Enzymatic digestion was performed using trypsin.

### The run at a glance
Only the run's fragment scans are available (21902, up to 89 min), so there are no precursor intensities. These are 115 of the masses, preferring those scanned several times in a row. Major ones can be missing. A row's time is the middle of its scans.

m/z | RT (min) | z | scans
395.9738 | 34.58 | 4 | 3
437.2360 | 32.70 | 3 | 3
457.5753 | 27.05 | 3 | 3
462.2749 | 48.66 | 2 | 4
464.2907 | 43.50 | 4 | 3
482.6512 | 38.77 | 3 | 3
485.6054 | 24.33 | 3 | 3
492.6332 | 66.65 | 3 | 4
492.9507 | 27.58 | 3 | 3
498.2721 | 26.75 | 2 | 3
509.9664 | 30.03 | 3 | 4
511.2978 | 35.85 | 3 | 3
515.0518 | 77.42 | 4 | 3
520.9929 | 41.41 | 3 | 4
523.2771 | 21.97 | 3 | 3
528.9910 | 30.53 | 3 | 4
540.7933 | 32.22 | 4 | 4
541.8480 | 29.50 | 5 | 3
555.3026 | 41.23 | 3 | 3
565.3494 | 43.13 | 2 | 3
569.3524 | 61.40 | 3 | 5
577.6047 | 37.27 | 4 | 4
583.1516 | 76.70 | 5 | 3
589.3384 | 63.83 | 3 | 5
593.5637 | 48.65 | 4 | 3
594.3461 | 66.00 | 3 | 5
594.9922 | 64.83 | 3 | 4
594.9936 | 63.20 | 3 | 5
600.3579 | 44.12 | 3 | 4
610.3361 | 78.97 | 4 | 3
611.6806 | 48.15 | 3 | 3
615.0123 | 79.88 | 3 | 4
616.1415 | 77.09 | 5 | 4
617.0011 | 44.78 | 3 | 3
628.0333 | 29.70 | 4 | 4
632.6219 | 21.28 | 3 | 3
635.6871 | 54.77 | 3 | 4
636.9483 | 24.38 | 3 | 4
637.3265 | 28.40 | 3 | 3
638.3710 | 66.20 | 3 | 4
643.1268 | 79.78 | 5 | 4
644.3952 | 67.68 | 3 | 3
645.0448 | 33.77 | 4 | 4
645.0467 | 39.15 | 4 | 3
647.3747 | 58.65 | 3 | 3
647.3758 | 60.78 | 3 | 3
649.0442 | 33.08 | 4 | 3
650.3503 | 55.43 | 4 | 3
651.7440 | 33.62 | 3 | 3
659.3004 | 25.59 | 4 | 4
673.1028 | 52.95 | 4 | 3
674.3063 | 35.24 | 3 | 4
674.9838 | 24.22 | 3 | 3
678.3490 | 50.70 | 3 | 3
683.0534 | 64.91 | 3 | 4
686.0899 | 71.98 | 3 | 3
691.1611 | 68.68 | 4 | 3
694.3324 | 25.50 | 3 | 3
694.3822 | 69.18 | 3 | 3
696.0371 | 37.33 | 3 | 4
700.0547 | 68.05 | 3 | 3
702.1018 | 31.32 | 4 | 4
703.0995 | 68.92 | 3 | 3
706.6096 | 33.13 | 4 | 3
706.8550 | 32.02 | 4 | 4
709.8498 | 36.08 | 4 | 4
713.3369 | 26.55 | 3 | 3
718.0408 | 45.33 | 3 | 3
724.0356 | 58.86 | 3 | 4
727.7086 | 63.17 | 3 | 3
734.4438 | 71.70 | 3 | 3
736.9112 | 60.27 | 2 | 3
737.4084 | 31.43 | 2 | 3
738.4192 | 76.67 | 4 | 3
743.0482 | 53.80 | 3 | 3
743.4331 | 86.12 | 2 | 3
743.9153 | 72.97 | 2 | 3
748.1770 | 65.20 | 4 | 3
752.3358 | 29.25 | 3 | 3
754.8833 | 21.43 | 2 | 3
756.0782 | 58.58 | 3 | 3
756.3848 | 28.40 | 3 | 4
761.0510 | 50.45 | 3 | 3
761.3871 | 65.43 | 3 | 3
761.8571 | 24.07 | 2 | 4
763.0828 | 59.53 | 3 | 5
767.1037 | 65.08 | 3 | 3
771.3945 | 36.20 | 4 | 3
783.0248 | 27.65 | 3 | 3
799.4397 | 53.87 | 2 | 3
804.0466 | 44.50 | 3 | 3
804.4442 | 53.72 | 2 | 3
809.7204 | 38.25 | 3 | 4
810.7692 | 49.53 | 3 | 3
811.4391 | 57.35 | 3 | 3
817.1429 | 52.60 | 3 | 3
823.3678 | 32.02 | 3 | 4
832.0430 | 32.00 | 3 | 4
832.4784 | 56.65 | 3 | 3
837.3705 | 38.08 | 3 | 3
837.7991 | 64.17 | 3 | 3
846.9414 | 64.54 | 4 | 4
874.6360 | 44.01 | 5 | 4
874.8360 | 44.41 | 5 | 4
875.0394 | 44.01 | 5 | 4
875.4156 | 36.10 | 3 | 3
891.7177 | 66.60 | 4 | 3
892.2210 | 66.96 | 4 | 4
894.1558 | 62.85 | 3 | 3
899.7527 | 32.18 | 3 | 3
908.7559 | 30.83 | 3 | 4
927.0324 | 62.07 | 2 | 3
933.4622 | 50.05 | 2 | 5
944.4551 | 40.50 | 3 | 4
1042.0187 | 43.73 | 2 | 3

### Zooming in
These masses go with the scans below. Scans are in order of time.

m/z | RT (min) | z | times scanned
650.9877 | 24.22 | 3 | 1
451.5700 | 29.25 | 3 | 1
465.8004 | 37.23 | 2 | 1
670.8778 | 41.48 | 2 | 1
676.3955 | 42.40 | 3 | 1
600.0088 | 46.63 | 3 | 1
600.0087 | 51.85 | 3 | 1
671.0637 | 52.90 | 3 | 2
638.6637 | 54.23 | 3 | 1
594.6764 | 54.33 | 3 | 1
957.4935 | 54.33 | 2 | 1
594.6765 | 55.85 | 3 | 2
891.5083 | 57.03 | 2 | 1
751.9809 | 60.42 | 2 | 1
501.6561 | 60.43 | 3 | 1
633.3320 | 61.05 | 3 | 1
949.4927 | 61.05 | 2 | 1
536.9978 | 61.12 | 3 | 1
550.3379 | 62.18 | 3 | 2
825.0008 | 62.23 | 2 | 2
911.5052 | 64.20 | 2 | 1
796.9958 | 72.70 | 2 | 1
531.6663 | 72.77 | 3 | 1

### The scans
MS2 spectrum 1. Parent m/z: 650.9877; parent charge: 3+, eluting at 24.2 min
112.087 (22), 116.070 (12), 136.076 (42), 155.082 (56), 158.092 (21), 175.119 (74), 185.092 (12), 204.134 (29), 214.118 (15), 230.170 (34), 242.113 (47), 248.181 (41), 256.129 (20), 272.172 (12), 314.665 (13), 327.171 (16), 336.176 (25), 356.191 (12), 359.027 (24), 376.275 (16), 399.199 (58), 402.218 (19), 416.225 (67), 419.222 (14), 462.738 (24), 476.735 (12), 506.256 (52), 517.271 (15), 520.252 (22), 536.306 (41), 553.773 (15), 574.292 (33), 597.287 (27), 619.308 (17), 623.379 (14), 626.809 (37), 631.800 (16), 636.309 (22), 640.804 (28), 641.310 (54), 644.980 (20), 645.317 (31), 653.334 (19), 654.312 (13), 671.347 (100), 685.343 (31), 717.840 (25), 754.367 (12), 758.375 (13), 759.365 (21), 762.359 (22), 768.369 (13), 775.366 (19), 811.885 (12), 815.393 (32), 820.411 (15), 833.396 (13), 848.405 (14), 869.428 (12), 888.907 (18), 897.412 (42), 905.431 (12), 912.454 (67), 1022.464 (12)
Marked peaks:
m/z 175.119: y1
m/z 416.225: y4
m/z 517.271: y5
m/z 574.292: y6
m/z 671.347: y7
m/z 336.176: y7^2
m/z 758.375: y8
m/z 815.393: y9
m/z 912.454: y10
m/z 775.366: y16^2
m/z 402.218: b2
m/z 476.735: b7^2
m/z 520.252: b8^2
m/z 597.287: b10^2
m/z 640.804: b11^2
m/z 717.840: b13^2
m/z 768.369: b14^2
m/z 888.907: b17^2
m/z 158.092: y1-NH3
m/z 399.199: y4-NH3
m/z 653.334: y7-H2O
m/z 654.312: y7-NH3
m/z 327.171: y7-H2O^2
m/z 314.665: b4-NH3^2
m/z 685.343: b5-NH3
m/z 848.405: b6-NH3
m/z 1022.464: b8-NH3
m/z 631.800: b11-H2O^2
m/z 759.365: b14-H2O^2
m/z 644.980: prec-H2O^3
m/z 645.317: prec-NH3^3
m/z 155.082: int(PG)
m/z 185.092: int(SP)
m/z 242.113: int(SPG)
m/z 256.129: int(PGT)
m/z 112.087: Imm-R-NH3
m/z 136.076: Imm-Y
m/z 230.170: whole tag
Peptide: [+229.1629]-GDRSGYSSPGSPGTPGSR (confident, 99%)

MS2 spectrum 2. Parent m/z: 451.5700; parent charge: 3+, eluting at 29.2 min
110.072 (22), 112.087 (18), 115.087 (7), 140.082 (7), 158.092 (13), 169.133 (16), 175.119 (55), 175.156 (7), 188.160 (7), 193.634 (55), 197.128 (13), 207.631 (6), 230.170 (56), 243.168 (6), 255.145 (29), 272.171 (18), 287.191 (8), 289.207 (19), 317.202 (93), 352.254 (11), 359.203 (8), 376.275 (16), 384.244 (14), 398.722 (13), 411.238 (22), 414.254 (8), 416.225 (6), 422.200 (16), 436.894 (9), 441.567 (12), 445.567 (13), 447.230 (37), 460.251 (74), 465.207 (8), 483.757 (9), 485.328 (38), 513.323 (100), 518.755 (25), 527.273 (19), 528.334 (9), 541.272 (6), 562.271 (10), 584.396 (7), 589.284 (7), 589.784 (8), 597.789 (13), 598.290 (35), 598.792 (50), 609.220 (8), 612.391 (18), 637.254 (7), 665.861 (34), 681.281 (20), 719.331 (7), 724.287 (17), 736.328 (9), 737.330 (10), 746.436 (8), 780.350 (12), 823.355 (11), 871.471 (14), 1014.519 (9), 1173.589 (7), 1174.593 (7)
Marked peaks:
m/z 175.119: y1
m/z 272.171: y2
m/z 359.203: y3
m/z 460.251: y4
m/z 518.755: y10^2
m/z 317.202: b1
m/z 414.254: b2
m/z 513.323: b3
m/z 612.391: b4
m/z 158.092: y1-NH3
m/z 255.145: y2-NH3
m/z 637.254: y6-NH3
m/z 724.287: y7-NH3
m/z 823.355: y8-NH3
m/z 289.207: a1
m/z 485.328: a3
m/z 584.396: a4
m/z 445.567: prec-H2O^3
m/z 169.133: int(PV-CO)
m/z 197.128: int(PV)
m/z 112.087: Imm-R-NH3
m/z 230.170: whole tag
Peptide: [+229.1629]-SPVVSGDTSPR with a sodium ion in place of a proton (+21.982 Da) (unlocalised) (fairly confident, 90%)

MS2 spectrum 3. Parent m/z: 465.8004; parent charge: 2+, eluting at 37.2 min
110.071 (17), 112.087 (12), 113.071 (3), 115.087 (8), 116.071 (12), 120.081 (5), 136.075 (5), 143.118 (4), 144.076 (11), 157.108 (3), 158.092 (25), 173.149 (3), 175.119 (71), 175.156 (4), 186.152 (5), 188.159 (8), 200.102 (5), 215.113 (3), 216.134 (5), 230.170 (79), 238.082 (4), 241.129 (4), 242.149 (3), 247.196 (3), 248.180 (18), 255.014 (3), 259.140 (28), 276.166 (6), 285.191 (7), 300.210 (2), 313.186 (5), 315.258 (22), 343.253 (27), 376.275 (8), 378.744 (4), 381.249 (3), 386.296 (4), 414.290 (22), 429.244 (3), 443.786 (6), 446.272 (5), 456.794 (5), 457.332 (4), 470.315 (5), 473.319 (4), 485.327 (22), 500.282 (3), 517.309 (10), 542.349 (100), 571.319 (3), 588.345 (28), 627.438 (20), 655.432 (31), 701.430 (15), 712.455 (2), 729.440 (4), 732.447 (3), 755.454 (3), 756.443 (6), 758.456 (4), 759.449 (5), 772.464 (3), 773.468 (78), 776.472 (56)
Marked peaks:
m/z 175.119: y1
m/z 276.166: y2
m/z 446.272: y4
m/z 517.309: y5
m/z 588.345: y6
m/z 343.253: b1
m/z 414.290: b2
m/z 485.327: b3
m/z 542.349: b4
m/z 655.432: b5
m/z 157.108: y1-H2O
m/z 158.092: y1-NH3
m/z 259.140: y2-NH3
m/z 429.244: y4-NH3
m/z 500.282: y5-NH3
m/z 571.319: y6-NH3
m/z 315.258: a1
m/z 386.296: a2
m/z 457.332: a3
m/z 627.438: a5
m/z 456.794: prec-H2O^2
m/z 200.102: int(AAG)
m/z 242.149: int(AGI)
m/z 313.186: int(AAGI)
m/z 112.087: Imm-R-NH3
m/z 230.170: whole tag
Peptide: [+229.1629]-LAAGITR (confident, 99%)

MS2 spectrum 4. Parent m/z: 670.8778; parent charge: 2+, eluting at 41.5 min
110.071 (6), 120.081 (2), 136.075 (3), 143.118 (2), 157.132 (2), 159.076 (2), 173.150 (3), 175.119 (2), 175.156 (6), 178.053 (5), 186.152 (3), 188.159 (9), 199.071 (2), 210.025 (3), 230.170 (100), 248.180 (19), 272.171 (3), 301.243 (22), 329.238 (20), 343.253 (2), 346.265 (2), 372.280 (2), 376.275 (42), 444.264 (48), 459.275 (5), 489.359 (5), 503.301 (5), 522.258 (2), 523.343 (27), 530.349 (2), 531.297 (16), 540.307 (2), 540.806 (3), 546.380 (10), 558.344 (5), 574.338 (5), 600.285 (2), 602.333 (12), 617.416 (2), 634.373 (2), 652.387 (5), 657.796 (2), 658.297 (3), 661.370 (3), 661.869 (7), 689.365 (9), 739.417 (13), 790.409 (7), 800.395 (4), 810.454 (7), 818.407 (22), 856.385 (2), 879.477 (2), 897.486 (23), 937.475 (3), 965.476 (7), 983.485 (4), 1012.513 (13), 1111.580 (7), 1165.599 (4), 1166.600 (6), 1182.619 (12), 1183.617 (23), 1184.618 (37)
Marked peaks:
m/z 376.275: y1
m/z 523.343: y2
m/z 652.387: y3
m/z 739.417: y4
m/z 810.454: y5
m/z 897.486: y6
m/z 1012.513: y7
m/z 329.238: b1
m/z 444.264: b2
m/z 531.297: b3
m/z 602.333: b4
m/z 689.365: b5
m/z 818.407: b6
m/z 965.476: b7
m/z 634.373: y3-H2O
m/z 879.477: y6-H2O
m/z 800.395: b6-H2O
m/z 301.243: a1
m/z 503.301: a3
m/z 574.338: a4
m/z 661.370: a5
m/z 790.409: a6
m/z 937.475: a7
m/z 661.869: prec-H2O^2
m/z 159.076: int(SA)
m/z 120.081: Imm-F
m/z 230.170: whole tag
Peptide: [+229.1629]-VDSASEFK[+229.1629] (confident, 99%)

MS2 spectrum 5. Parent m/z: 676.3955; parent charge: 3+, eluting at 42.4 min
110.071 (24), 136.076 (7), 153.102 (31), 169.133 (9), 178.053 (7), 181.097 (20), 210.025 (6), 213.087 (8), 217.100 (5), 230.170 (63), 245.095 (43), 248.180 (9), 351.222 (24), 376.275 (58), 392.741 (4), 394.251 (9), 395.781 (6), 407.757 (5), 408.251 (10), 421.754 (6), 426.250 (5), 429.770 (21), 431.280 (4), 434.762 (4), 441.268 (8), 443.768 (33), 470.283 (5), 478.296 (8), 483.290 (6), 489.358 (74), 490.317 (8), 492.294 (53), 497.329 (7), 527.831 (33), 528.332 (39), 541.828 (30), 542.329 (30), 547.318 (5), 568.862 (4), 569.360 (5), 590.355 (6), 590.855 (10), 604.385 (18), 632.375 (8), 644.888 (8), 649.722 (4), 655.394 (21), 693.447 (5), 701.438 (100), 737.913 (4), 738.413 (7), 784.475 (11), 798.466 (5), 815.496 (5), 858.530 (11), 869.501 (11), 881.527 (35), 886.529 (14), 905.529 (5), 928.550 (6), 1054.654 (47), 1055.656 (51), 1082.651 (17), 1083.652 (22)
Marked peaks:
m/z 376.275: y1
m/z 489.358: y2
m/z 604.385: y3
m/z 701.438: y4
m/z 351.222: y4^2
m/z 815.496: b5
m/z 408.251: b5^2
m/z 886.529: b6
m/z 443.768: b6^2
m/z 492.294: b7^2
m/z 1082.651: b8
m/z 541.828: b8^2
m/z 590.355: b9^2
m/z 784.475: y5-CH4SO
m/z 881.527: y6-CH4SO
m/z 569.360: b3-NH3
m/z 798.466: b5-NH3
m/z 869.501: b6-NH3
m/z 434.762: b6-H2O^2
m/z 483.290: b7-H2O^2
m/z 858.530: a6
m/z 1054.654: a8
m/z 213.087: int(PD)
m/z 217.100: int(PM[+15.9949]-CO)
m/z 245.095: int(PM[+15.9949])
m/z 230.170: whole tag
m/z 542.329: b8^2 iso1
m/z 1055.656: a8 iso1
m/z 1083.652: b8 iso1
Peptide: [+229.1629]-SRLQTAPVPM[+15.9949]PDLK[+229.1629] (confident, 99%)

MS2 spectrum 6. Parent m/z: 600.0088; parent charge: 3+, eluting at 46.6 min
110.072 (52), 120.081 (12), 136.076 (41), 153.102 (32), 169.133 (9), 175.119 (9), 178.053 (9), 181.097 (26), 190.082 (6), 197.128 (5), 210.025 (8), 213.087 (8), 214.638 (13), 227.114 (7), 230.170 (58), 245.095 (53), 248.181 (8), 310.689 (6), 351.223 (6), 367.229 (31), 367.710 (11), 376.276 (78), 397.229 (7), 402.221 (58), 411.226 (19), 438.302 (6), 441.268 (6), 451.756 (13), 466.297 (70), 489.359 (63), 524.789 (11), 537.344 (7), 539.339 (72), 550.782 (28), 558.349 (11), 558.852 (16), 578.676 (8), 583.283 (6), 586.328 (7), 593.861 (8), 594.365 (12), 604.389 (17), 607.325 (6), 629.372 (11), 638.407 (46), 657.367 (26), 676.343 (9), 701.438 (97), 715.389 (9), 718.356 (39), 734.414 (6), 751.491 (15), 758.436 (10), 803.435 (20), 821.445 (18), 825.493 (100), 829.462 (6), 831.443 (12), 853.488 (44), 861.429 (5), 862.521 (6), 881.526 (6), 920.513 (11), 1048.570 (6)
Relative to scan 5, the neutral mass is about 229.16 Da lighter. Shared peaks include scan 5's y1, y2, y3, y4 and y4^2. Moved by the same mass: that scan's b5 to 586.328, b6 to 657.367, b8 to 853.488.
Marked peaks:
m/z 376.276: y1
m/z 489.359: y2
m/z 604.389: y3
m/z 701.438: y4
m/z 351.223: y4^2
m/z 586.328: b5
m/z 657.367: b6
m/z 853.488: b8
m/z 831.443: y5-NH3
m/z 881.526: y6-CH4SO
m/z 227.114: b2-NH3
m/z 629.372: a6
m/z 825.493: a8
m/z 578.676: prec-CH4SO^3
m/z 230.170: whole tag
Peptide: SRLQTAPVPM[+15.9949]PDLK[+229.1629] (confident, 98%)

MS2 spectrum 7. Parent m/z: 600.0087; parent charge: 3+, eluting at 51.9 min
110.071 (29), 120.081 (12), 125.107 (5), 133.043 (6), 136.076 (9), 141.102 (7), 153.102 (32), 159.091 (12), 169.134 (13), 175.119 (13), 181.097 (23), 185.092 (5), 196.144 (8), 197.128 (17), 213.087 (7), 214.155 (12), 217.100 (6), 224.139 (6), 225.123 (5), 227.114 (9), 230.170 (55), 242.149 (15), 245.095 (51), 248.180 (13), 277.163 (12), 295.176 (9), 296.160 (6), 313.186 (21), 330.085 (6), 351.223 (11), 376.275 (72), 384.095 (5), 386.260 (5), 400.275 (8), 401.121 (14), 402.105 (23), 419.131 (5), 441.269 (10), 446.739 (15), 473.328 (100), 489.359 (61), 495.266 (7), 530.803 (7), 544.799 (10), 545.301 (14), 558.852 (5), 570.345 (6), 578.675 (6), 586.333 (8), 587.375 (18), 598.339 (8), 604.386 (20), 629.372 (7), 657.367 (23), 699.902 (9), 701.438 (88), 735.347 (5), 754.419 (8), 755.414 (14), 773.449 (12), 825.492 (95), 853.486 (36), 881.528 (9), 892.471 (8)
The same precursor as scan 6, but 5 min later. Recurring here: scan 6's b5, b6, b8, y1, y2, y3, y4 and y4^2.
Marked peaks:
m/z 376.275: y1
m/z 489.359: y2
m/z 604.386: y3
m/z 701.438: y4
m/z 351.223: y4^2
m/z 586.333: b5
m/z 657.367: b6
m/z 754.419: b7
m/z 853.486: b8
m/z 881.528: y6-CH4SO
m/z 227.114: b2-NH3
m/z 629.372: a6
m/z 825.492: a8
m/z 578.675: prec-CH4SO^3
m/z 230.170: whole tag
Peptide: SRLQTAPVPM[+15.9949]PDLK[+229.1629] (confident, 98%)

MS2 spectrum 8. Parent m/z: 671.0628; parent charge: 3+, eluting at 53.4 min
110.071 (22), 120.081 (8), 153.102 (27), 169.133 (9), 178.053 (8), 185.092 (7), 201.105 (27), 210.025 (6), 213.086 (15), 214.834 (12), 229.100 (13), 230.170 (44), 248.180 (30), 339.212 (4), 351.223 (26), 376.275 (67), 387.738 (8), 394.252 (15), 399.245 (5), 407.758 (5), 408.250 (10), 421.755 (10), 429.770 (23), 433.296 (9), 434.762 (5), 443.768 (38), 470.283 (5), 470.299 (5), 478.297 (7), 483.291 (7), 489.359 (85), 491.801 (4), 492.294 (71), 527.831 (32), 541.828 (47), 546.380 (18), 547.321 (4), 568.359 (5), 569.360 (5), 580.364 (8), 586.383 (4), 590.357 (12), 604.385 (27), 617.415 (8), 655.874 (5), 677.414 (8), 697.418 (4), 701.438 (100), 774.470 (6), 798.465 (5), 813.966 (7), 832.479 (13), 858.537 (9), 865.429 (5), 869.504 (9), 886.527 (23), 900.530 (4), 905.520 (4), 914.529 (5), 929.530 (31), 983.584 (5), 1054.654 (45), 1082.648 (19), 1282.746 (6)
Compared with scan 5, the neutral mass is about 16.00 Da lighter. The peaks in common include scan 5's b8, b8^2, b9^2, y1, y2, y3, y4 and y4^2.
Marked peaks:
m/z 376.275: y1
m/z 489.359: y2
m/z 604.385: y3
m/z 701.438: y4
m/z 351.223: y4^2
m/z 832.479: y5
m/z 929.530: y6
m/z 586.383: b3
m/z 408.250: b5^2
m/z 886.527: b6
m/z 443.768: b6^2
m/z 983.584: b7
m/z 492.294: b7^2
m/z 1082.648: b8
m/z 541.828: b8^2
m/z 590.357: b9^2
m/z 655.874: b10^2
m/z 569.360: b3-NH3
m/z 697.418: b4-NH3
m/z 798.465: b5-NH3
m/z 399.245: b5-H2O^2
m/z 869.504: b6-NH3
m/z 434.762: b6-H2O^2
m/z 483.291: b7-H2O^2
m/z 858.537: a6
m/z 1054.654: a8
m/z 185.092: int(PD-CO)
m/z 201.105: int(PM-CO)
m/z 213.086: int(PD)
m/z 229.100: int(PM)
m/z 230.170: whole tag
Peptide: [+229.1629]-SRLQTAPVPMPDLK[+229.1629] (confident, 99%)

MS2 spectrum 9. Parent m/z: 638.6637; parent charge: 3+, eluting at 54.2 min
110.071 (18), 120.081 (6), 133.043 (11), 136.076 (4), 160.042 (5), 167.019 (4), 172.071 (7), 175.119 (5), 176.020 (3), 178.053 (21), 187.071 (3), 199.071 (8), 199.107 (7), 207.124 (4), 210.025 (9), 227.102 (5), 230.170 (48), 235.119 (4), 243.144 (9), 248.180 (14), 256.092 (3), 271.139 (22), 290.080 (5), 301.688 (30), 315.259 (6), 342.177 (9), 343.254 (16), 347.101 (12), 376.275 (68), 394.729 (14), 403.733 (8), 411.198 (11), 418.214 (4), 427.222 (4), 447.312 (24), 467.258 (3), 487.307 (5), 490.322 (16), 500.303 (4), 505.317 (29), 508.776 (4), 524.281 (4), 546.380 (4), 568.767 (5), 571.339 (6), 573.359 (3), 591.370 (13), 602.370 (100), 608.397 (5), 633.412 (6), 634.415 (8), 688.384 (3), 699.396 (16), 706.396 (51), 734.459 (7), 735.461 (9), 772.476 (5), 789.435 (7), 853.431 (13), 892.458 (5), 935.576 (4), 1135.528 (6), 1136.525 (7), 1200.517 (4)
Marked peaks:
m/z 376.275: y1
m/z 505.317: y2
m/z 602.370: y3
m/z 301.688: y3^2
m/z 772.476: y5
m/z 343.254: b1
m/z 490.322: b2
m/z 591.370: b3
m/z 706.396: b4
m/z 853.431: b5
m/z 487.307: y2-H2O
m/z 573.359: b3-H2O
m/z 688.384: b4-H2O
m/z 789.435: b5-CH4SO
m/z 1135.528: b8-CH4SO
m/z 315.259: a1
m/z 187.071: int(EG)
m/z 199.107: int(PE-CO)
m/z 227.102: int(PE)
m/z 290.080: int(C[+57.0215]E)
m/z 347.101: int(C[+57.0215]EG)
m/z 120.081: Imm-F
m/z 133.043: Imm-C(cam)
m/z 230.170: whole tag
m/z 1136.525: b8-CH4SO iso1
Peptide: [+229.1629]-LFTDM[+15.9949]C[+57.0215]EGLPEK[+229.1629] (confident, 99%)

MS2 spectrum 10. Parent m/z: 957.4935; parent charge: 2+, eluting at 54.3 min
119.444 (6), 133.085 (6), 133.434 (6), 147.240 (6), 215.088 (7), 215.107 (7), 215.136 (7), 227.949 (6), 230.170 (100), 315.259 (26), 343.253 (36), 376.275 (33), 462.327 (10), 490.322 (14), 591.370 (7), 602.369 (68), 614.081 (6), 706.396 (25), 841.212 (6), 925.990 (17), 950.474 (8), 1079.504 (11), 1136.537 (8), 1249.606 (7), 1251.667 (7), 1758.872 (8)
Same neutral mass as scan 9, at another charge and at about the same time. Shared peaks include scan 9's b1, b2, b3, b4, y1 and y3.
Marked peaks:
m/z 376.275: y1
m/z 602.369: y3
m/z 343.253: b1
m/z 490.322: b2
m/z 591.370: b3
m/z 706.396: b4
m/z 315.259: a1
m/z 462.327: a2
m/z 230.170: whole tag
Peptide: [+229.1629]-LFTDM[+15.9949]C[+57.0215]EGLPEK[+229.1629] (confident, 99%)

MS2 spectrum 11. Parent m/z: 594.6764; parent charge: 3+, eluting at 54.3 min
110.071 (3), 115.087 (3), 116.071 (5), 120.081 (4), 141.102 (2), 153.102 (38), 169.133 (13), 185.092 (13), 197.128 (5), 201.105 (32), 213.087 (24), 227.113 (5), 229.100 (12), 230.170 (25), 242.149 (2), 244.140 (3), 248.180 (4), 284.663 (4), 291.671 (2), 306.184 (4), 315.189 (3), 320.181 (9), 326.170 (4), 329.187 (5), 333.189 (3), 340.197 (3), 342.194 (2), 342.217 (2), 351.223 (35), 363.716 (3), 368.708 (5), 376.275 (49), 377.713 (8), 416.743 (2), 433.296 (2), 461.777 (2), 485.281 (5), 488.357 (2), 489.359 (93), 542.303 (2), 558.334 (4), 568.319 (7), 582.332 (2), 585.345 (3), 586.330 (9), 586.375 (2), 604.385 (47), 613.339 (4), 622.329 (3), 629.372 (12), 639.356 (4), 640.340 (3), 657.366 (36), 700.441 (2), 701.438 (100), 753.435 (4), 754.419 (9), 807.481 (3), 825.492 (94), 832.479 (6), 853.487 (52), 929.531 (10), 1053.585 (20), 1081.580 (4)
Compared with scan 8, this peptide measures about 229.16 Da lighter. Shared peaks include scan 8's y1, y2, y3, y4, y4^2, y5 and y6. Shifted by that mass, divided by the ion's charge: scan 8's b6 to 657.366, b6^2 to 329.187, b7 to 754.419, b7^2 to 377.713, b8 to 853.487.
Marked peaks:
m/z 376.275: y1
m/z 489.359: y2
m/z 604.385: y3
m/z 701.438: y4
m/z 351.223: y4^2
m/z 832.479: y5
m/z 416.743: y5^2
m/z 929.531: y6
m/z 244.140: b2
m/z 485.281: b4
m/z 586.330: b5
m/z 657.366: b6
m/z 329.187: b6^2
m/z 754.419: b7
m/z 377.713: b7^2
m/z 853.487: b8
m/z 1081.580: b10
m/z 586.375: y3-H2O
m/z 342.217: y4-H2O^2
m/z 227.113: b2-NH3
m/z 340.197: b3-NH3
m/z 568.319: b5-H2O
m/z 284.663: b5-H2O^2
m/z 639.356: b6-H2O
m/z 640.340: b6-NH3
m/z 320.181: b6-H2O^2
m/z 368.708: b7-H2O^2
m/z 558.334: a5
m/z 629.372: a6
m/z 825.492: a8
m/z 1053.585: a10
m/z 169.133: int(PV-CO)
m/z 185.092: int(PD-CO)
m/z 197.128: int(PV)
m/z 201.105: int(PM-CO)
m/z 213.087: int(PD)
m/z 229.100: int(PM)
m/z 242.149: int(LQ)
m/z 326.170: int(PDL)
m/z 230.170: whole tag
Peptide: SRLQTAPVPMPDLK[+229.1629] (confident, 99%)

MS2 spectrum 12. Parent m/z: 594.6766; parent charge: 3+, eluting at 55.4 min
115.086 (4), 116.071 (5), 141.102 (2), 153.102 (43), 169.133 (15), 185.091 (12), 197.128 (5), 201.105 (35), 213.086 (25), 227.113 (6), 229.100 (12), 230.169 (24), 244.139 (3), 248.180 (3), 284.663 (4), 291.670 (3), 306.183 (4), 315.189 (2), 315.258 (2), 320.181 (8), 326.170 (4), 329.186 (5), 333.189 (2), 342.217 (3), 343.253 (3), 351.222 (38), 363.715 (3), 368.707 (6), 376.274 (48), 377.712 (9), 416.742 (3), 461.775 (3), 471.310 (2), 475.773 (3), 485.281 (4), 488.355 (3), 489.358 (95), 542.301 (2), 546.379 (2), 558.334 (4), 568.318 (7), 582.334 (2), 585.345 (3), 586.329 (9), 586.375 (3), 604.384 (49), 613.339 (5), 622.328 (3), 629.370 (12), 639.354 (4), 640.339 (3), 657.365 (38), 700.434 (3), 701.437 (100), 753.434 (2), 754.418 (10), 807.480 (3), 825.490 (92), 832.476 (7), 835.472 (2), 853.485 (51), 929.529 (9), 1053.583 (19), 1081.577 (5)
Same precursor as scan 11. Shared peaks include that scan's y1, y2, y3, y4, y4^2, y5, y5^2 and y6.
Marked peaks:
m/z 376.274: y1
m/z 489.358: y2
m/z 604.384: y3
m/z 701.437: y4
m/z 351.222: y4^2
m/z 832.476: y5
m/z 416.742: y5^2
m/z 929.529: y6
m/z 244.139: b2
m/z 485.281: b4
m/z 586.329: b5
m/z 657.365: b6
m/z 329.186: b6^2
m/z 754.418: b7
m/z 377.712: b7^2
m/z 853.485: b8
m/z 475.773: b9^2
m/z 1081.577: b10
m/z 586.375: y3-H2O
m/z 342.217: y4-H2O^2
m/z 227.113: b2-NH3
m/z 568.318: b5-H2O
m/z 284.663: b5-H2O^2
m/z 639.354: b6-H2O
m/z 640.339: b6-NH3
m/z 320.181: b6-H2O^2
m/z 368.707: b7-H2O^2
m/z 835.472: b8-H2O
m/z 558.334: a5
m/z 629.370: a6
m/z 825.490: a8
m/z 1053.583: a10
m/z 169.133: int(PV-CO)
m/z 185.091: int(PD-CO)
m/z 197.128: int(PV)
m/z 201.105: int(PM-CO)
m/z 213.086: int(PD)
m/z 229.100: int(PM)
m/z 326.170: int(PDL)
m/z 230.169: whole tag
Peptide: SRLQTAPVPMPDLK[+229.1629] (confident, 99%)

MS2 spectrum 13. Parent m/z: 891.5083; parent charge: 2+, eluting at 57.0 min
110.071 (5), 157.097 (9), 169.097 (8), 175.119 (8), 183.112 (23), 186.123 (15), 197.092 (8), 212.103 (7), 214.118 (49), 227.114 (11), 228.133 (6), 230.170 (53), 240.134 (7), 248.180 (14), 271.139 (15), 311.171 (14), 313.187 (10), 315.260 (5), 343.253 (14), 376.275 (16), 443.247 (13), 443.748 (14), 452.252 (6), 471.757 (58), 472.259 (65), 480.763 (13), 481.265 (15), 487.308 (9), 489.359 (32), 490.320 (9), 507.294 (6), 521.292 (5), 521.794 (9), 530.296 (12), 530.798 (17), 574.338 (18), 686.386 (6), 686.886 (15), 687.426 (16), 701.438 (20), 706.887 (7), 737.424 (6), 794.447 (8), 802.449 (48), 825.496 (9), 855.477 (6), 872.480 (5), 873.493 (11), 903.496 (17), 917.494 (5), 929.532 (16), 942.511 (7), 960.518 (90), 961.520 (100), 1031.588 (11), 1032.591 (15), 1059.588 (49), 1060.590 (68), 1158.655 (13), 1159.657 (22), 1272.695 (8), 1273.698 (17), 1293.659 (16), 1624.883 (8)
The same neutral mass as scan 11, in a different charge state, but 3 min later. The peaks in common include that scan's y1, y2, y4 and y6.
Marked peaks:
m/z 376.275: y1
m/z 489.359: y2
m/z 701.438: y4
m/z 929.532: y6
m/z 1293.659: b12
m/z 227.114: b2-NH3
m/z 230.170: whole tag
Peptide: SRLQTAPVPMPDLK[+229.1629] (tentative, 60%); alternatively another sequence or form (tentative, 40%)

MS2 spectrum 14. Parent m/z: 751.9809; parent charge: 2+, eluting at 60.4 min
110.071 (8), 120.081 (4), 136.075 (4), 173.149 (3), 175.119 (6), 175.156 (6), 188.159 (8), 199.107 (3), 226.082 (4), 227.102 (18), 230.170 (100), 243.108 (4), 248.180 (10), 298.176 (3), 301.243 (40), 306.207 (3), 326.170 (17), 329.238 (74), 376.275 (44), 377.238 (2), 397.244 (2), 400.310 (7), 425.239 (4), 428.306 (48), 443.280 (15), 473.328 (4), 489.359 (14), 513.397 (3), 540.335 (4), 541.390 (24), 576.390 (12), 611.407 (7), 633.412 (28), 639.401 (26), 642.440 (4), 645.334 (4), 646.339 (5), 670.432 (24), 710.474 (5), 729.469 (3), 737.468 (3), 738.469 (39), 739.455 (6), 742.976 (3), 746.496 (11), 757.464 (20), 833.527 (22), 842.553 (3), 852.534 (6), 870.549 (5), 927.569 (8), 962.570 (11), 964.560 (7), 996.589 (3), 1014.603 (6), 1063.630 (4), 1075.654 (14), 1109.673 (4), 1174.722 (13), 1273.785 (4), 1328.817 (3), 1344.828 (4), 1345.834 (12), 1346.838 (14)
Marked peaks:
m/z 376.275: y1
m/z 489.359: y2
m/z 576.390: y3
m/z 633.412: y4
m/z 746.496: y5
m/z 833.527: y6
m/z 962.570: y7
m/z 1075.654: y8
m/z 1174.722: y9
m/z 329.238: b1
m/z 428.306: b2
m/z 541.390: b3
m/z 670.432: b4
m/z 757.464: b5
m/z 870.549: b6
m/z 927.569: b7
m/z 1014.603: b8
m/z 729.469: y5-NH3
m/z 739.455: b5-H2O
m/z 852.534: b6-H2O
m/z 996.589: b8-H2O
m/z 1109.673: b9-H2O
m/z 301.243: a1
m/z 400.310: a2
m/z 513.397: a3
m/z 642.440: a4
m/z 842.553: a6
m/z 742.976: prec-H2O^2
m/z 230.170: whole tag
Peptide: [+229.1629]-VVLESLGSIK[+229.1629] (confident, 99%)

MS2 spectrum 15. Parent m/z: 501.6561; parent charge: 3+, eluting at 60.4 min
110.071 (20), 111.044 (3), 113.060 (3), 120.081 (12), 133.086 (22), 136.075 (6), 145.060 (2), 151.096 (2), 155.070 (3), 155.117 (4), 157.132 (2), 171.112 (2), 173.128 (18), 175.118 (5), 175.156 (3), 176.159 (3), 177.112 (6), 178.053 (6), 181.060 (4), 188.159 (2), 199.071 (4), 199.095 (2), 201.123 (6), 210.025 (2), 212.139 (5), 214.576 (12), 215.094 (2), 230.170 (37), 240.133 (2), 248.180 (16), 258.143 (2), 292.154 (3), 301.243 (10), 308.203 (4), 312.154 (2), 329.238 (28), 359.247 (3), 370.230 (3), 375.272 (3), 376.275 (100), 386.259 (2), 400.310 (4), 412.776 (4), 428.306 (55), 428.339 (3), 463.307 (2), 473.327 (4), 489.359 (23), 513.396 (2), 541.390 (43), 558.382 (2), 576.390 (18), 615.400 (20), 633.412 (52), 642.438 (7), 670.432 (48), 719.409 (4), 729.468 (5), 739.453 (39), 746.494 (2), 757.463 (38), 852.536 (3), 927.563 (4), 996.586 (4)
Same neutral mass as scan 14, at another charge and at about the same time. Recurring here: that scan's b4, b5, b7, y1, y2, y3, y4 and y5.
Marked peaks:
m/z 376.275: y1
m/z 489.359: y2
m/z 576.390: y3
m/z 633.412: y4
m/z 746.494: y5
m/z 329.238: b1
m/z 428.306: b2
m/z 541.390: b3
m/z 670.432: b4
m/z 757.463: b5
m/z 927.563: b7
m/z 359.247: y1-NH3
m/z 558.382: y3-H2O
m/z 615.400: y4-H2O
m/z 308.203: y4-H2O^2
m/z 729.468: y5-NH3
m/z 739.453: b5-H2O
m/z 852.536: b6-H2O
m/z 996.586: b8-H2O
m/z 301.243: a1
m/z 400.310: a2
m/z 513.396: a3
m/z 642.438: a4
m/z 145.060: int(GS)
m/z 171.112: int(LG)
m/z 173.128: int(SL-CO)
m/z 201.123: int(SL)
m/z 240.133: int(SLG-H2O)
m/z 258.143: int(SLG)
m/z 230.170: whole tag
Peptide: [+229.1629]-VVLESLGSIK[+229.1629] (confident, 99%)

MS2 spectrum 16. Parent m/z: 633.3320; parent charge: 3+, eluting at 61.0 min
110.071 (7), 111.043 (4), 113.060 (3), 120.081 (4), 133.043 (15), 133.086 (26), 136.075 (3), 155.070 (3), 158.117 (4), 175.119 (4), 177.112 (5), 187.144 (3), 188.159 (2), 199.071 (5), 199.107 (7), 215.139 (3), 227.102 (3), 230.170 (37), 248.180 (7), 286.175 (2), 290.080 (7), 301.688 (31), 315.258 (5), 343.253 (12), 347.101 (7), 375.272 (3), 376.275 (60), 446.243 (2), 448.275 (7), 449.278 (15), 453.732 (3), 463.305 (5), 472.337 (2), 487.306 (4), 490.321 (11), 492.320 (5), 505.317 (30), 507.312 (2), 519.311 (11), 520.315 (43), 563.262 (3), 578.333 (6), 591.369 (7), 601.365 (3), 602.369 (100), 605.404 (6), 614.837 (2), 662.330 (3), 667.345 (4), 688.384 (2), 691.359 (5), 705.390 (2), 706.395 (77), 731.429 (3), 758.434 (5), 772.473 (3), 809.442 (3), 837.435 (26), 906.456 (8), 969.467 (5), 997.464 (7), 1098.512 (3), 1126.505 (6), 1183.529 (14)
Relative to scan 9, this peptide measures about 16.00 Da lighter. Recurring here: that scan's b2, b3, b4, y1, y2, y3, y3^2 and y5. Moved by the same mass: that scan's b5 to 837.435.
Marked peaks:
m/z 376.275: y1
m/z 505.317: y2
m/z 602.369: y3
m/z 301.688: y3^2
m/z 772.473: y5
m/z 343.253: b1
m/z 490.321: b2
m/z 591.369: b3
m/z 706.395: b4
m/z 837.435: b5
m/z 997.464: b6
m/z 1126.505: b7
m/z 1183.529: b8
m/z 487.306: y2-H2O
m/z 688.384: b4-H2O
m/z 315.258: a1
m/z 809.442: a5
m/z 969.467: a6
m/z 1098.512: a7
m/z 199.107: int(PE-CO)
m/z 227.102: int(PE)
m/z 290.080: int(C[+57.0215]E)
m/z 347.101: int(C[+57.0215]EG)
m/z 120.081: Imm-F
m/z 133.043: Imm-C(cam)
m/z 230.170: whole tag
Peptide: [+229.1629]-LFTDMC[+57.0215]EGLPEK[+229.1629] (confident, 99%)

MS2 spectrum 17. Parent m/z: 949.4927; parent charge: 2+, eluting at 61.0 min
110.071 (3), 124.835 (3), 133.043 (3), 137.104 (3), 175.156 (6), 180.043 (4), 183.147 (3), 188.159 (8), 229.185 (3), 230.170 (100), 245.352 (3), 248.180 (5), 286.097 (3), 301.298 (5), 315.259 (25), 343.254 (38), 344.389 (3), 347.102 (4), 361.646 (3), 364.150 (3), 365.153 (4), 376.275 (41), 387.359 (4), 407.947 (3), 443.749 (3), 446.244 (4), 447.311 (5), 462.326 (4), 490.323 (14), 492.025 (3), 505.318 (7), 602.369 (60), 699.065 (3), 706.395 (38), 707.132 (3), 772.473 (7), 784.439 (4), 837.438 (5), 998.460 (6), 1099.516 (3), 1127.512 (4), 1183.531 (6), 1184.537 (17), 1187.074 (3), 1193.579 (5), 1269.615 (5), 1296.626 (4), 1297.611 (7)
Same neutral mass as scan 16, in a different charge state and at about the same time. The peaks in common include that scan's b2, b4, b5, b8, y1, y2, y3 and y5.
Marked peaks:
m/z 376.275: y1
m/z 505.318: y2
m/z 602.369: y3
m/z 772.473: y5
m/z 343.254: b1
m/z 490.323: b2
m/z 706.395: b4
m/z 837.438: b5
m/z 1183.531: b8
m/z 1296.626: b9
m/z 315.259: a1
m/z 462.326: a2
m/z 347.102: int(C[+57.0215]EG)
m/z 364.150: int(FTD)
m/z 133.043: Imm-C(cam)
m/z 230.170: whole tag
Peptide: [+229.1629]-LFTDMC[+57.0215]EGLPEK[+229.1629] (confident, 99%)

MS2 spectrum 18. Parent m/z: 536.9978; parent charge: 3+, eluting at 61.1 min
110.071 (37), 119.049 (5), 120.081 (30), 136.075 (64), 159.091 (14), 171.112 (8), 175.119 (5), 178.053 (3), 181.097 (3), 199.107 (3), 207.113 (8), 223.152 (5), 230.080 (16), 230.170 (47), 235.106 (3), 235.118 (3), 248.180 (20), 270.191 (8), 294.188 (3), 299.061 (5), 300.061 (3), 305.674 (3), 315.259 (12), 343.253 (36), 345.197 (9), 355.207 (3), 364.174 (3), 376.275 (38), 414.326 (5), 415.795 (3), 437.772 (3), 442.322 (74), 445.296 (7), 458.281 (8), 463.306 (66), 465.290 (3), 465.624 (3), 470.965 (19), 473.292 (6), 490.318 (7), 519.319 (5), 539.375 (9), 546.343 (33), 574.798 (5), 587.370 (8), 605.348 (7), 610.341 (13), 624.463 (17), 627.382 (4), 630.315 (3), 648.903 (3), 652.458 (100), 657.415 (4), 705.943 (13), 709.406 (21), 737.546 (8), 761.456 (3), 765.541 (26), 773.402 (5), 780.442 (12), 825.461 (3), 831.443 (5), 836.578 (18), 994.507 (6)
Marked peaks:
m/z 376.275: y1
m/z 463.306: y2
m/z 610.341: y3
m/z 305.674: y3^2
m/z 773.402: y4
m/z 343.253: b1
m/z 442.322: b2
m/z 539.375: b3
m/z 652.458: b4
m/z 765.541: b5
m/z 836.578: b6
m/z 445.296: y2-H2O
m/z 223.152: y2-H2O^2
m/z 546.343: y3-CH4SO
m/z 709.406: y4-CH4SO
m/z 780.442: y5-CH4SO
m/z 315.259: a1
m/z 414.326: a2
m/z 624.463: a4
m/z 737.546: a5
m/z 207.113: int(AY-CO)
m/z 235.106: int(AY)
m/z 136.075: Imm-Y
m/z 230.170: whole tag
Peptide: [+229.1629]-IVPLIAYM[+15.9949]SK[+229.1629] (confident, 99%)

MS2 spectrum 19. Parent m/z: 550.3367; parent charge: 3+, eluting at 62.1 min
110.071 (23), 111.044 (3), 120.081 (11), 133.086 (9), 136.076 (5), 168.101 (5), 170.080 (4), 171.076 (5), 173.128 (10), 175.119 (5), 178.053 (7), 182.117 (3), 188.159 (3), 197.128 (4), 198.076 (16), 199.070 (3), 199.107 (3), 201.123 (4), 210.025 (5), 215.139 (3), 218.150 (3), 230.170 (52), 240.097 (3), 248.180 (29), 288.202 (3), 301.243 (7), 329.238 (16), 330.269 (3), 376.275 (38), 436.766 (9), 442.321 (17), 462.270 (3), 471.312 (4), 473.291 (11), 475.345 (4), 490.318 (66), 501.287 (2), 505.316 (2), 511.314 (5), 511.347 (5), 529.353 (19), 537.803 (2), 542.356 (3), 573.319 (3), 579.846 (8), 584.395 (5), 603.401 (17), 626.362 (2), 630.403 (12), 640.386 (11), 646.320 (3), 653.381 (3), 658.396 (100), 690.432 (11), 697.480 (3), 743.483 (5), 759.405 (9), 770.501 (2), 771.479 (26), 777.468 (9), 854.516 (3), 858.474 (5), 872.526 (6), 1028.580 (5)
Marked peaks:
m/z 376.275: y1
m/z 490.318: y2
m/z 603.401: y3
m/z 690.432: y4
m/z 777.468: y5
m/z 329.238: b1
m/z 442.321: b2
m/z 529.353: b3
m/z 658.396: b4
m/z 771.479: b5
m/z 872.526: b6
m/z 473.291: y2-NH3
m/z 511.347: b3-H2O
m/z 640.386: b4-H2O
m/z 854.516: b6-H2O
m/z 1028.580: b8-H2O
m/z 301.243: a1
m/z 630.403: a4
m/z 743.483: a5
m/z 173.128: int(LS-CO)
m/z 197.128: int(IT-H2O)
m/z 201.123: int(LS)
m/z 215.139: int(IT)
m/z 230.170: whole tag
Peptide: [+229.1629]-VLSEITSSLNK[+229.1629] (confident, 99%)

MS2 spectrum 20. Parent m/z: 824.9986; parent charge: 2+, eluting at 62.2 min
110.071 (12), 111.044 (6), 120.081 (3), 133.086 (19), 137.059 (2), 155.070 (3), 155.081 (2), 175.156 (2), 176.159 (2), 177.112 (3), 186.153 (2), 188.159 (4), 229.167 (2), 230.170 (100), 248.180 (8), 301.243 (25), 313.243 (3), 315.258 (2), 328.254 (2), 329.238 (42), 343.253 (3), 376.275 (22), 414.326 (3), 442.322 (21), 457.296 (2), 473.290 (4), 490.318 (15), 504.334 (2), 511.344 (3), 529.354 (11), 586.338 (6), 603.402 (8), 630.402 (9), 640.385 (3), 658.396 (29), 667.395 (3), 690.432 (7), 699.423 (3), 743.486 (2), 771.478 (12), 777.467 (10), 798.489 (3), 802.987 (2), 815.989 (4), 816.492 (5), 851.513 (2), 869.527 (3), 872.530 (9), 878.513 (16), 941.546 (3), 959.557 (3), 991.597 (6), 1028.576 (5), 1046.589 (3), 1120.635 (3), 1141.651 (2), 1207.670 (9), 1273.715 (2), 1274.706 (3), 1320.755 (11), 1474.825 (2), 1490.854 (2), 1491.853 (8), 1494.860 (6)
Same neutral mass as scan 19, at another charge and at about the same time. The peaks in common include scan 19's b4, b5, b6, y1, y2, y3, y4 and y5.
Marked peaks:
m/z 376.275: y1
m/z 490.318: y2
m/z 603.402: y3
m/z 690.432: y4
m/z 777.467: y5
m/z 878.513: y6
m/z 991.597: y7
m/z 1120.635: y8
m/z 1207.670: y9
m/z 1320.755: y10
m/z 329.238: b1
m/z 442.322: b2
m/z 529.354: b3
m/z 658.396: b4
m/z 771.478: b5
m/z 872.530: b6
m/z 959.557: b7
m/z 1046.589: b8
m/z 1273.715: b10
m/z 473.290: y2-NH3
m/z 511.344: b3-H2O
m/z 640.385: b4-H2O
m/z 941.546: b7-H2O
m/z 1028.576: b8-H2O
m/z 301.243: a1
m/z 414.326: a2
m/z 630.402: a4
m/z 743.486: a5
m/z 815.989: prec-H2O^2
m/z 230.170: whole tag
m/z 816.492: prec-H2O^2 iso1
Peptide: [+229.1629]-VLSEITSSLNK[+229.1629] (confident, 99%)
Another precursor seems to contribute: [+229.1629]-LNEIVAIYQK[+229.1629], 2+, precursor 825.00. Ions: b2 457.296, y2 504.334, b3 586.338, y3 667.395, b4 699.423, b5 798.489, y5 851.513, b6 869.527

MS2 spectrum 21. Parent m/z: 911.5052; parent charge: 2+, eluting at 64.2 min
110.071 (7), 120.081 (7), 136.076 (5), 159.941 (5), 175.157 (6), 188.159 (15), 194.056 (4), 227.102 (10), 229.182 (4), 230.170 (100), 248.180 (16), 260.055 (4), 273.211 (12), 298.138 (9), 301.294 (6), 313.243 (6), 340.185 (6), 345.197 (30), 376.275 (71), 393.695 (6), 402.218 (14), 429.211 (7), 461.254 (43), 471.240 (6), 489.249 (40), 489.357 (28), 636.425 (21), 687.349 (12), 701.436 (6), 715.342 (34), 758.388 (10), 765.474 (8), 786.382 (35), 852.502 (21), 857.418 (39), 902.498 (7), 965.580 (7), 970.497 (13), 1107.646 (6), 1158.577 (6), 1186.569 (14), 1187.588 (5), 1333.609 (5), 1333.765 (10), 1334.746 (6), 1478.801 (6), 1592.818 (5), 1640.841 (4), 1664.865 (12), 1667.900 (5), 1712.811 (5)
Marked peaks:
m/z 376.275: y1
m/z 489.357: y2
m/z 636.425: y3
m/z 765.474: y4
m/z 852.502: y5
m/z 965.580: y6
m/z 1107.646: y8
m/z 1333.765: y10
m/z 345.197: b1
m/z 402.218: b2
m/z 489.249: b3
m/z 715.342: b5
m/z 786.382: b6
m/z 857.418: b7
m/z 970.497: b8
m/z 1186.569: b10
m/z 471.240: b3-H2O
m/z 461.254: a3
m/z 687.349: a5
m/z 758.388: a6
m/z 1158.577: a10
m/z 902.498: prec-H2O^2
m/z 227.102: int(PE)
m/z 298.138: int(PEA)
m/z 120.081: Imm-F
m/z 230.170: whole tag
Peptide: [+229.1629]-DGSPEAALSEFIK[+229.1629] (confident, 99%)

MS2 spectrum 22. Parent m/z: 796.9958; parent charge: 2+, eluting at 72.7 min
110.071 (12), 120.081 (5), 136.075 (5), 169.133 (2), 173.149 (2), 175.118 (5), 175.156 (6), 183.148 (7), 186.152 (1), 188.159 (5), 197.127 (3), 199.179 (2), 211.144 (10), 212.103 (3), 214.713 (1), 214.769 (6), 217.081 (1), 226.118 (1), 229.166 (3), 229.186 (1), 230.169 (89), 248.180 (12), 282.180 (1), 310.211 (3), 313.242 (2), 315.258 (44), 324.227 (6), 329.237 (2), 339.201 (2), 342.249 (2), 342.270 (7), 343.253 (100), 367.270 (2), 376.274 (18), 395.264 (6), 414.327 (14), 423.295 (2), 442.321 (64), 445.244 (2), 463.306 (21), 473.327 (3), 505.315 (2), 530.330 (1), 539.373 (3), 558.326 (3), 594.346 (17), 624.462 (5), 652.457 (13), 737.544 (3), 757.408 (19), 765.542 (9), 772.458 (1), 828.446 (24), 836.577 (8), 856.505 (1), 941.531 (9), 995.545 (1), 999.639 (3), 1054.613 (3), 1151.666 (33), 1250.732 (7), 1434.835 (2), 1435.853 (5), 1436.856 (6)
Compared with scan 18, this peptide measures about 15.99 Da lighter. The peaks in common include scan 18's b1, b2, b3, b4, b5, b6, y1 and y2. Moved by the same mass: that scan's y3 to 594.346, y4 to 757.408.
Marked peaks:
m/z 376.274: y1
m/z 463.306: y2
m/z 594.346: y3
m/z 757.408: y4
m/z 828.446: y5
m/z 941.531: y6
m/z 1054.613: y7
m/z 1151.666: y8
m/z 1250.732: y9
m/z 343.253: b1
m/z 442.321: b2
m/z 539.373: b3
m/z 652.457: b4
m/z 765.542: b5
m/z 836.577: b6
m/z 999.639: b7
m/z 315.258: a1
m/z 414.327: a2
m/z 624.462: a4
m/z 737.544: a5
m/z 169.133: int(VP-CO)
m/z 183.148: int(PL-CO)
m/z 197.127: int(VP)
m/z 211.144: int(PL)
m/z 310.211: int(VPL)
m/z 324.227: int(PLI)
m/z 395.264: int(PLIA)
m/z 423.295: int(VPLI)
m/z 558.326: int(PLIAY)
m/z 136.075: Imm-Y
m/z 230.169: whole tag
Peptide: [+229.1629]-IVPLIAYMSK[+229.1629] (confident, 99%)

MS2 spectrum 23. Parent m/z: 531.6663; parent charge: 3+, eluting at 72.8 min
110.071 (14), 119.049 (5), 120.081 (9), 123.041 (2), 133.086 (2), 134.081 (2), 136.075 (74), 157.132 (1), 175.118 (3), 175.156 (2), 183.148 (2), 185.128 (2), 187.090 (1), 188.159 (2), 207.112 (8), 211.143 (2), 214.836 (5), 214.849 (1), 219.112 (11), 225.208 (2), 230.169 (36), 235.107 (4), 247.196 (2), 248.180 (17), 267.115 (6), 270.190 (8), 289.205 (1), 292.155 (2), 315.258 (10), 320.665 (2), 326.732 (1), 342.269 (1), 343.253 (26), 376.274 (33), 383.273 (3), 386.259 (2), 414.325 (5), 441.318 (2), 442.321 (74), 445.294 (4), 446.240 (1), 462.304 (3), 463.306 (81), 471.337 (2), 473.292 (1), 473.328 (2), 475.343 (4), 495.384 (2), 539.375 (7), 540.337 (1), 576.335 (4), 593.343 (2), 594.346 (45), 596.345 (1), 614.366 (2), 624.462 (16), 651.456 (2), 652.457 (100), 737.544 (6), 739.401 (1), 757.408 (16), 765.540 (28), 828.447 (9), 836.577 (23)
Same neutral mass as scan 22, at another charge and at about the same time. Recurring here: scan 22's b4, b5, b6, y1, y2, y3, y4 and y5.
Marked peaks:
m/z 376.274: y1
m/z 463.306: y2
m/z 594.346: y3
m/z 757.408: y4
m/z 828.447: y5
m/z 576.335: y8^2
m/z 343.253: b1
m/z 442.321: b2
m/z 539.375: b3
m/z 652.457: b4
m/z 765.540: b5
m/z 836.577: b6
m/z 445.294: y2-H2O
m/z 739.401: y4-H2O
m/z 315.258: a1
m/z 414.325: a2
m/z 624.462: a4
m/z 737.544: a5
m/z 157.132: int(IA-CO)
m/z 183.148: int(PL-CO)
m/z 185.128: int(IA)
m/z 207.112: int(AY-CO)
m/z 211.143: int(PL)
m/z 235.107: int(AY)
m/z 136.075: Imm-Y
m/z 230.169: whole tag
Peptide: [+229.1629]-IVPLIAYMSK[+229.1629] (confident, 99%)

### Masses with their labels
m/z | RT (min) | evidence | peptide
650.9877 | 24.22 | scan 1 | [+229.1629]-GDRSGYSSPGSPGTPGSR
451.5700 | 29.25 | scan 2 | [+229.1629]-SPVVSGDTSPR plus a sodium ion in place of a proton (+21.982 Da), site not determined
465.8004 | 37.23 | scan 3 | [+229.1629]-LAAGITR
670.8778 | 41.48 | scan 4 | [+229.1629]-VDSASEFK[+229.1629]
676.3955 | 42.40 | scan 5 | [+229.1629]-SRLQTAPVPM[+15.9949]PDLK[+229.1629]
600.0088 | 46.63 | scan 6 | SRLQTAPVPM[+15.9949]PDLK[+229.1629]
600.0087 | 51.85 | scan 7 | SRLQTAPVPM[+15.9949]PDLK[+229.1629]
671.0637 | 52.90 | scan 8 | [+229.1629]-SRLQTAPVPMPDLK[+229.1629]
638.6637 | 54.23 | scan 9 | [+229.1629]-LFTDM[+15.9949]C[+57.0215]EGLPEK[+229.1629]
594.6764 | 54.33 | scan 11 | SRLQTAPVPMPDLK[+229.1629]
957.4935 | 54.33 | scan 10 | [+229.1629]-LFTDM[+15.9949]C[+57.0215]EGLPEK[+229.1629]
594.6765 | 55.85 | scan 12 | SRLQTAPVPMPDLK[+229.1629]
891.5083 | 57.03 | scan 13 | SRLQTAPVPMPDLK[+229.1629] (uncertain)
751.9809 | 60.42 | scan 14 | [+229.1629]-VVLESLGSIK[+229.1629]
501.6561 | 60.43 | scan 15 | [+229.1629]-VVLESLGSIK[+229.1629]
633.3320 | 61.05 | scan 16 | [+229.1629]-LFTDMC[+57.0215]EGLPEK[+229.1629]
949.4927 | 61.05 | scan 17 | [+229.1629]-LFTDMC[+57.0215]EGLPEK[+229.1629]
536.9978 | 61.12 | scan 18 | [+229.1629]-IVPLIAYM[+15.9949]SK[+229.1629]
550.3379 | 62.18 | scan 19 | [+229.1629]-VLSEITSSLNK[+229.1629]
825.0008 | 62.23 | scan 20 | [+229.1629]-VLSEITSSLNK[+229.1629]
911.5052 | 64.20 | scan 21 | [+229.1629]-DGSPEAALSEFIK[+229.1629]
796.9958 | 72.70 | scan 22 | [+229.1629]-IVPLIAYMSK[+229.1629]
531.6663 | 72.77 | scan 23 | [+229.1629]-IVPLIAYMSK[+229.1629]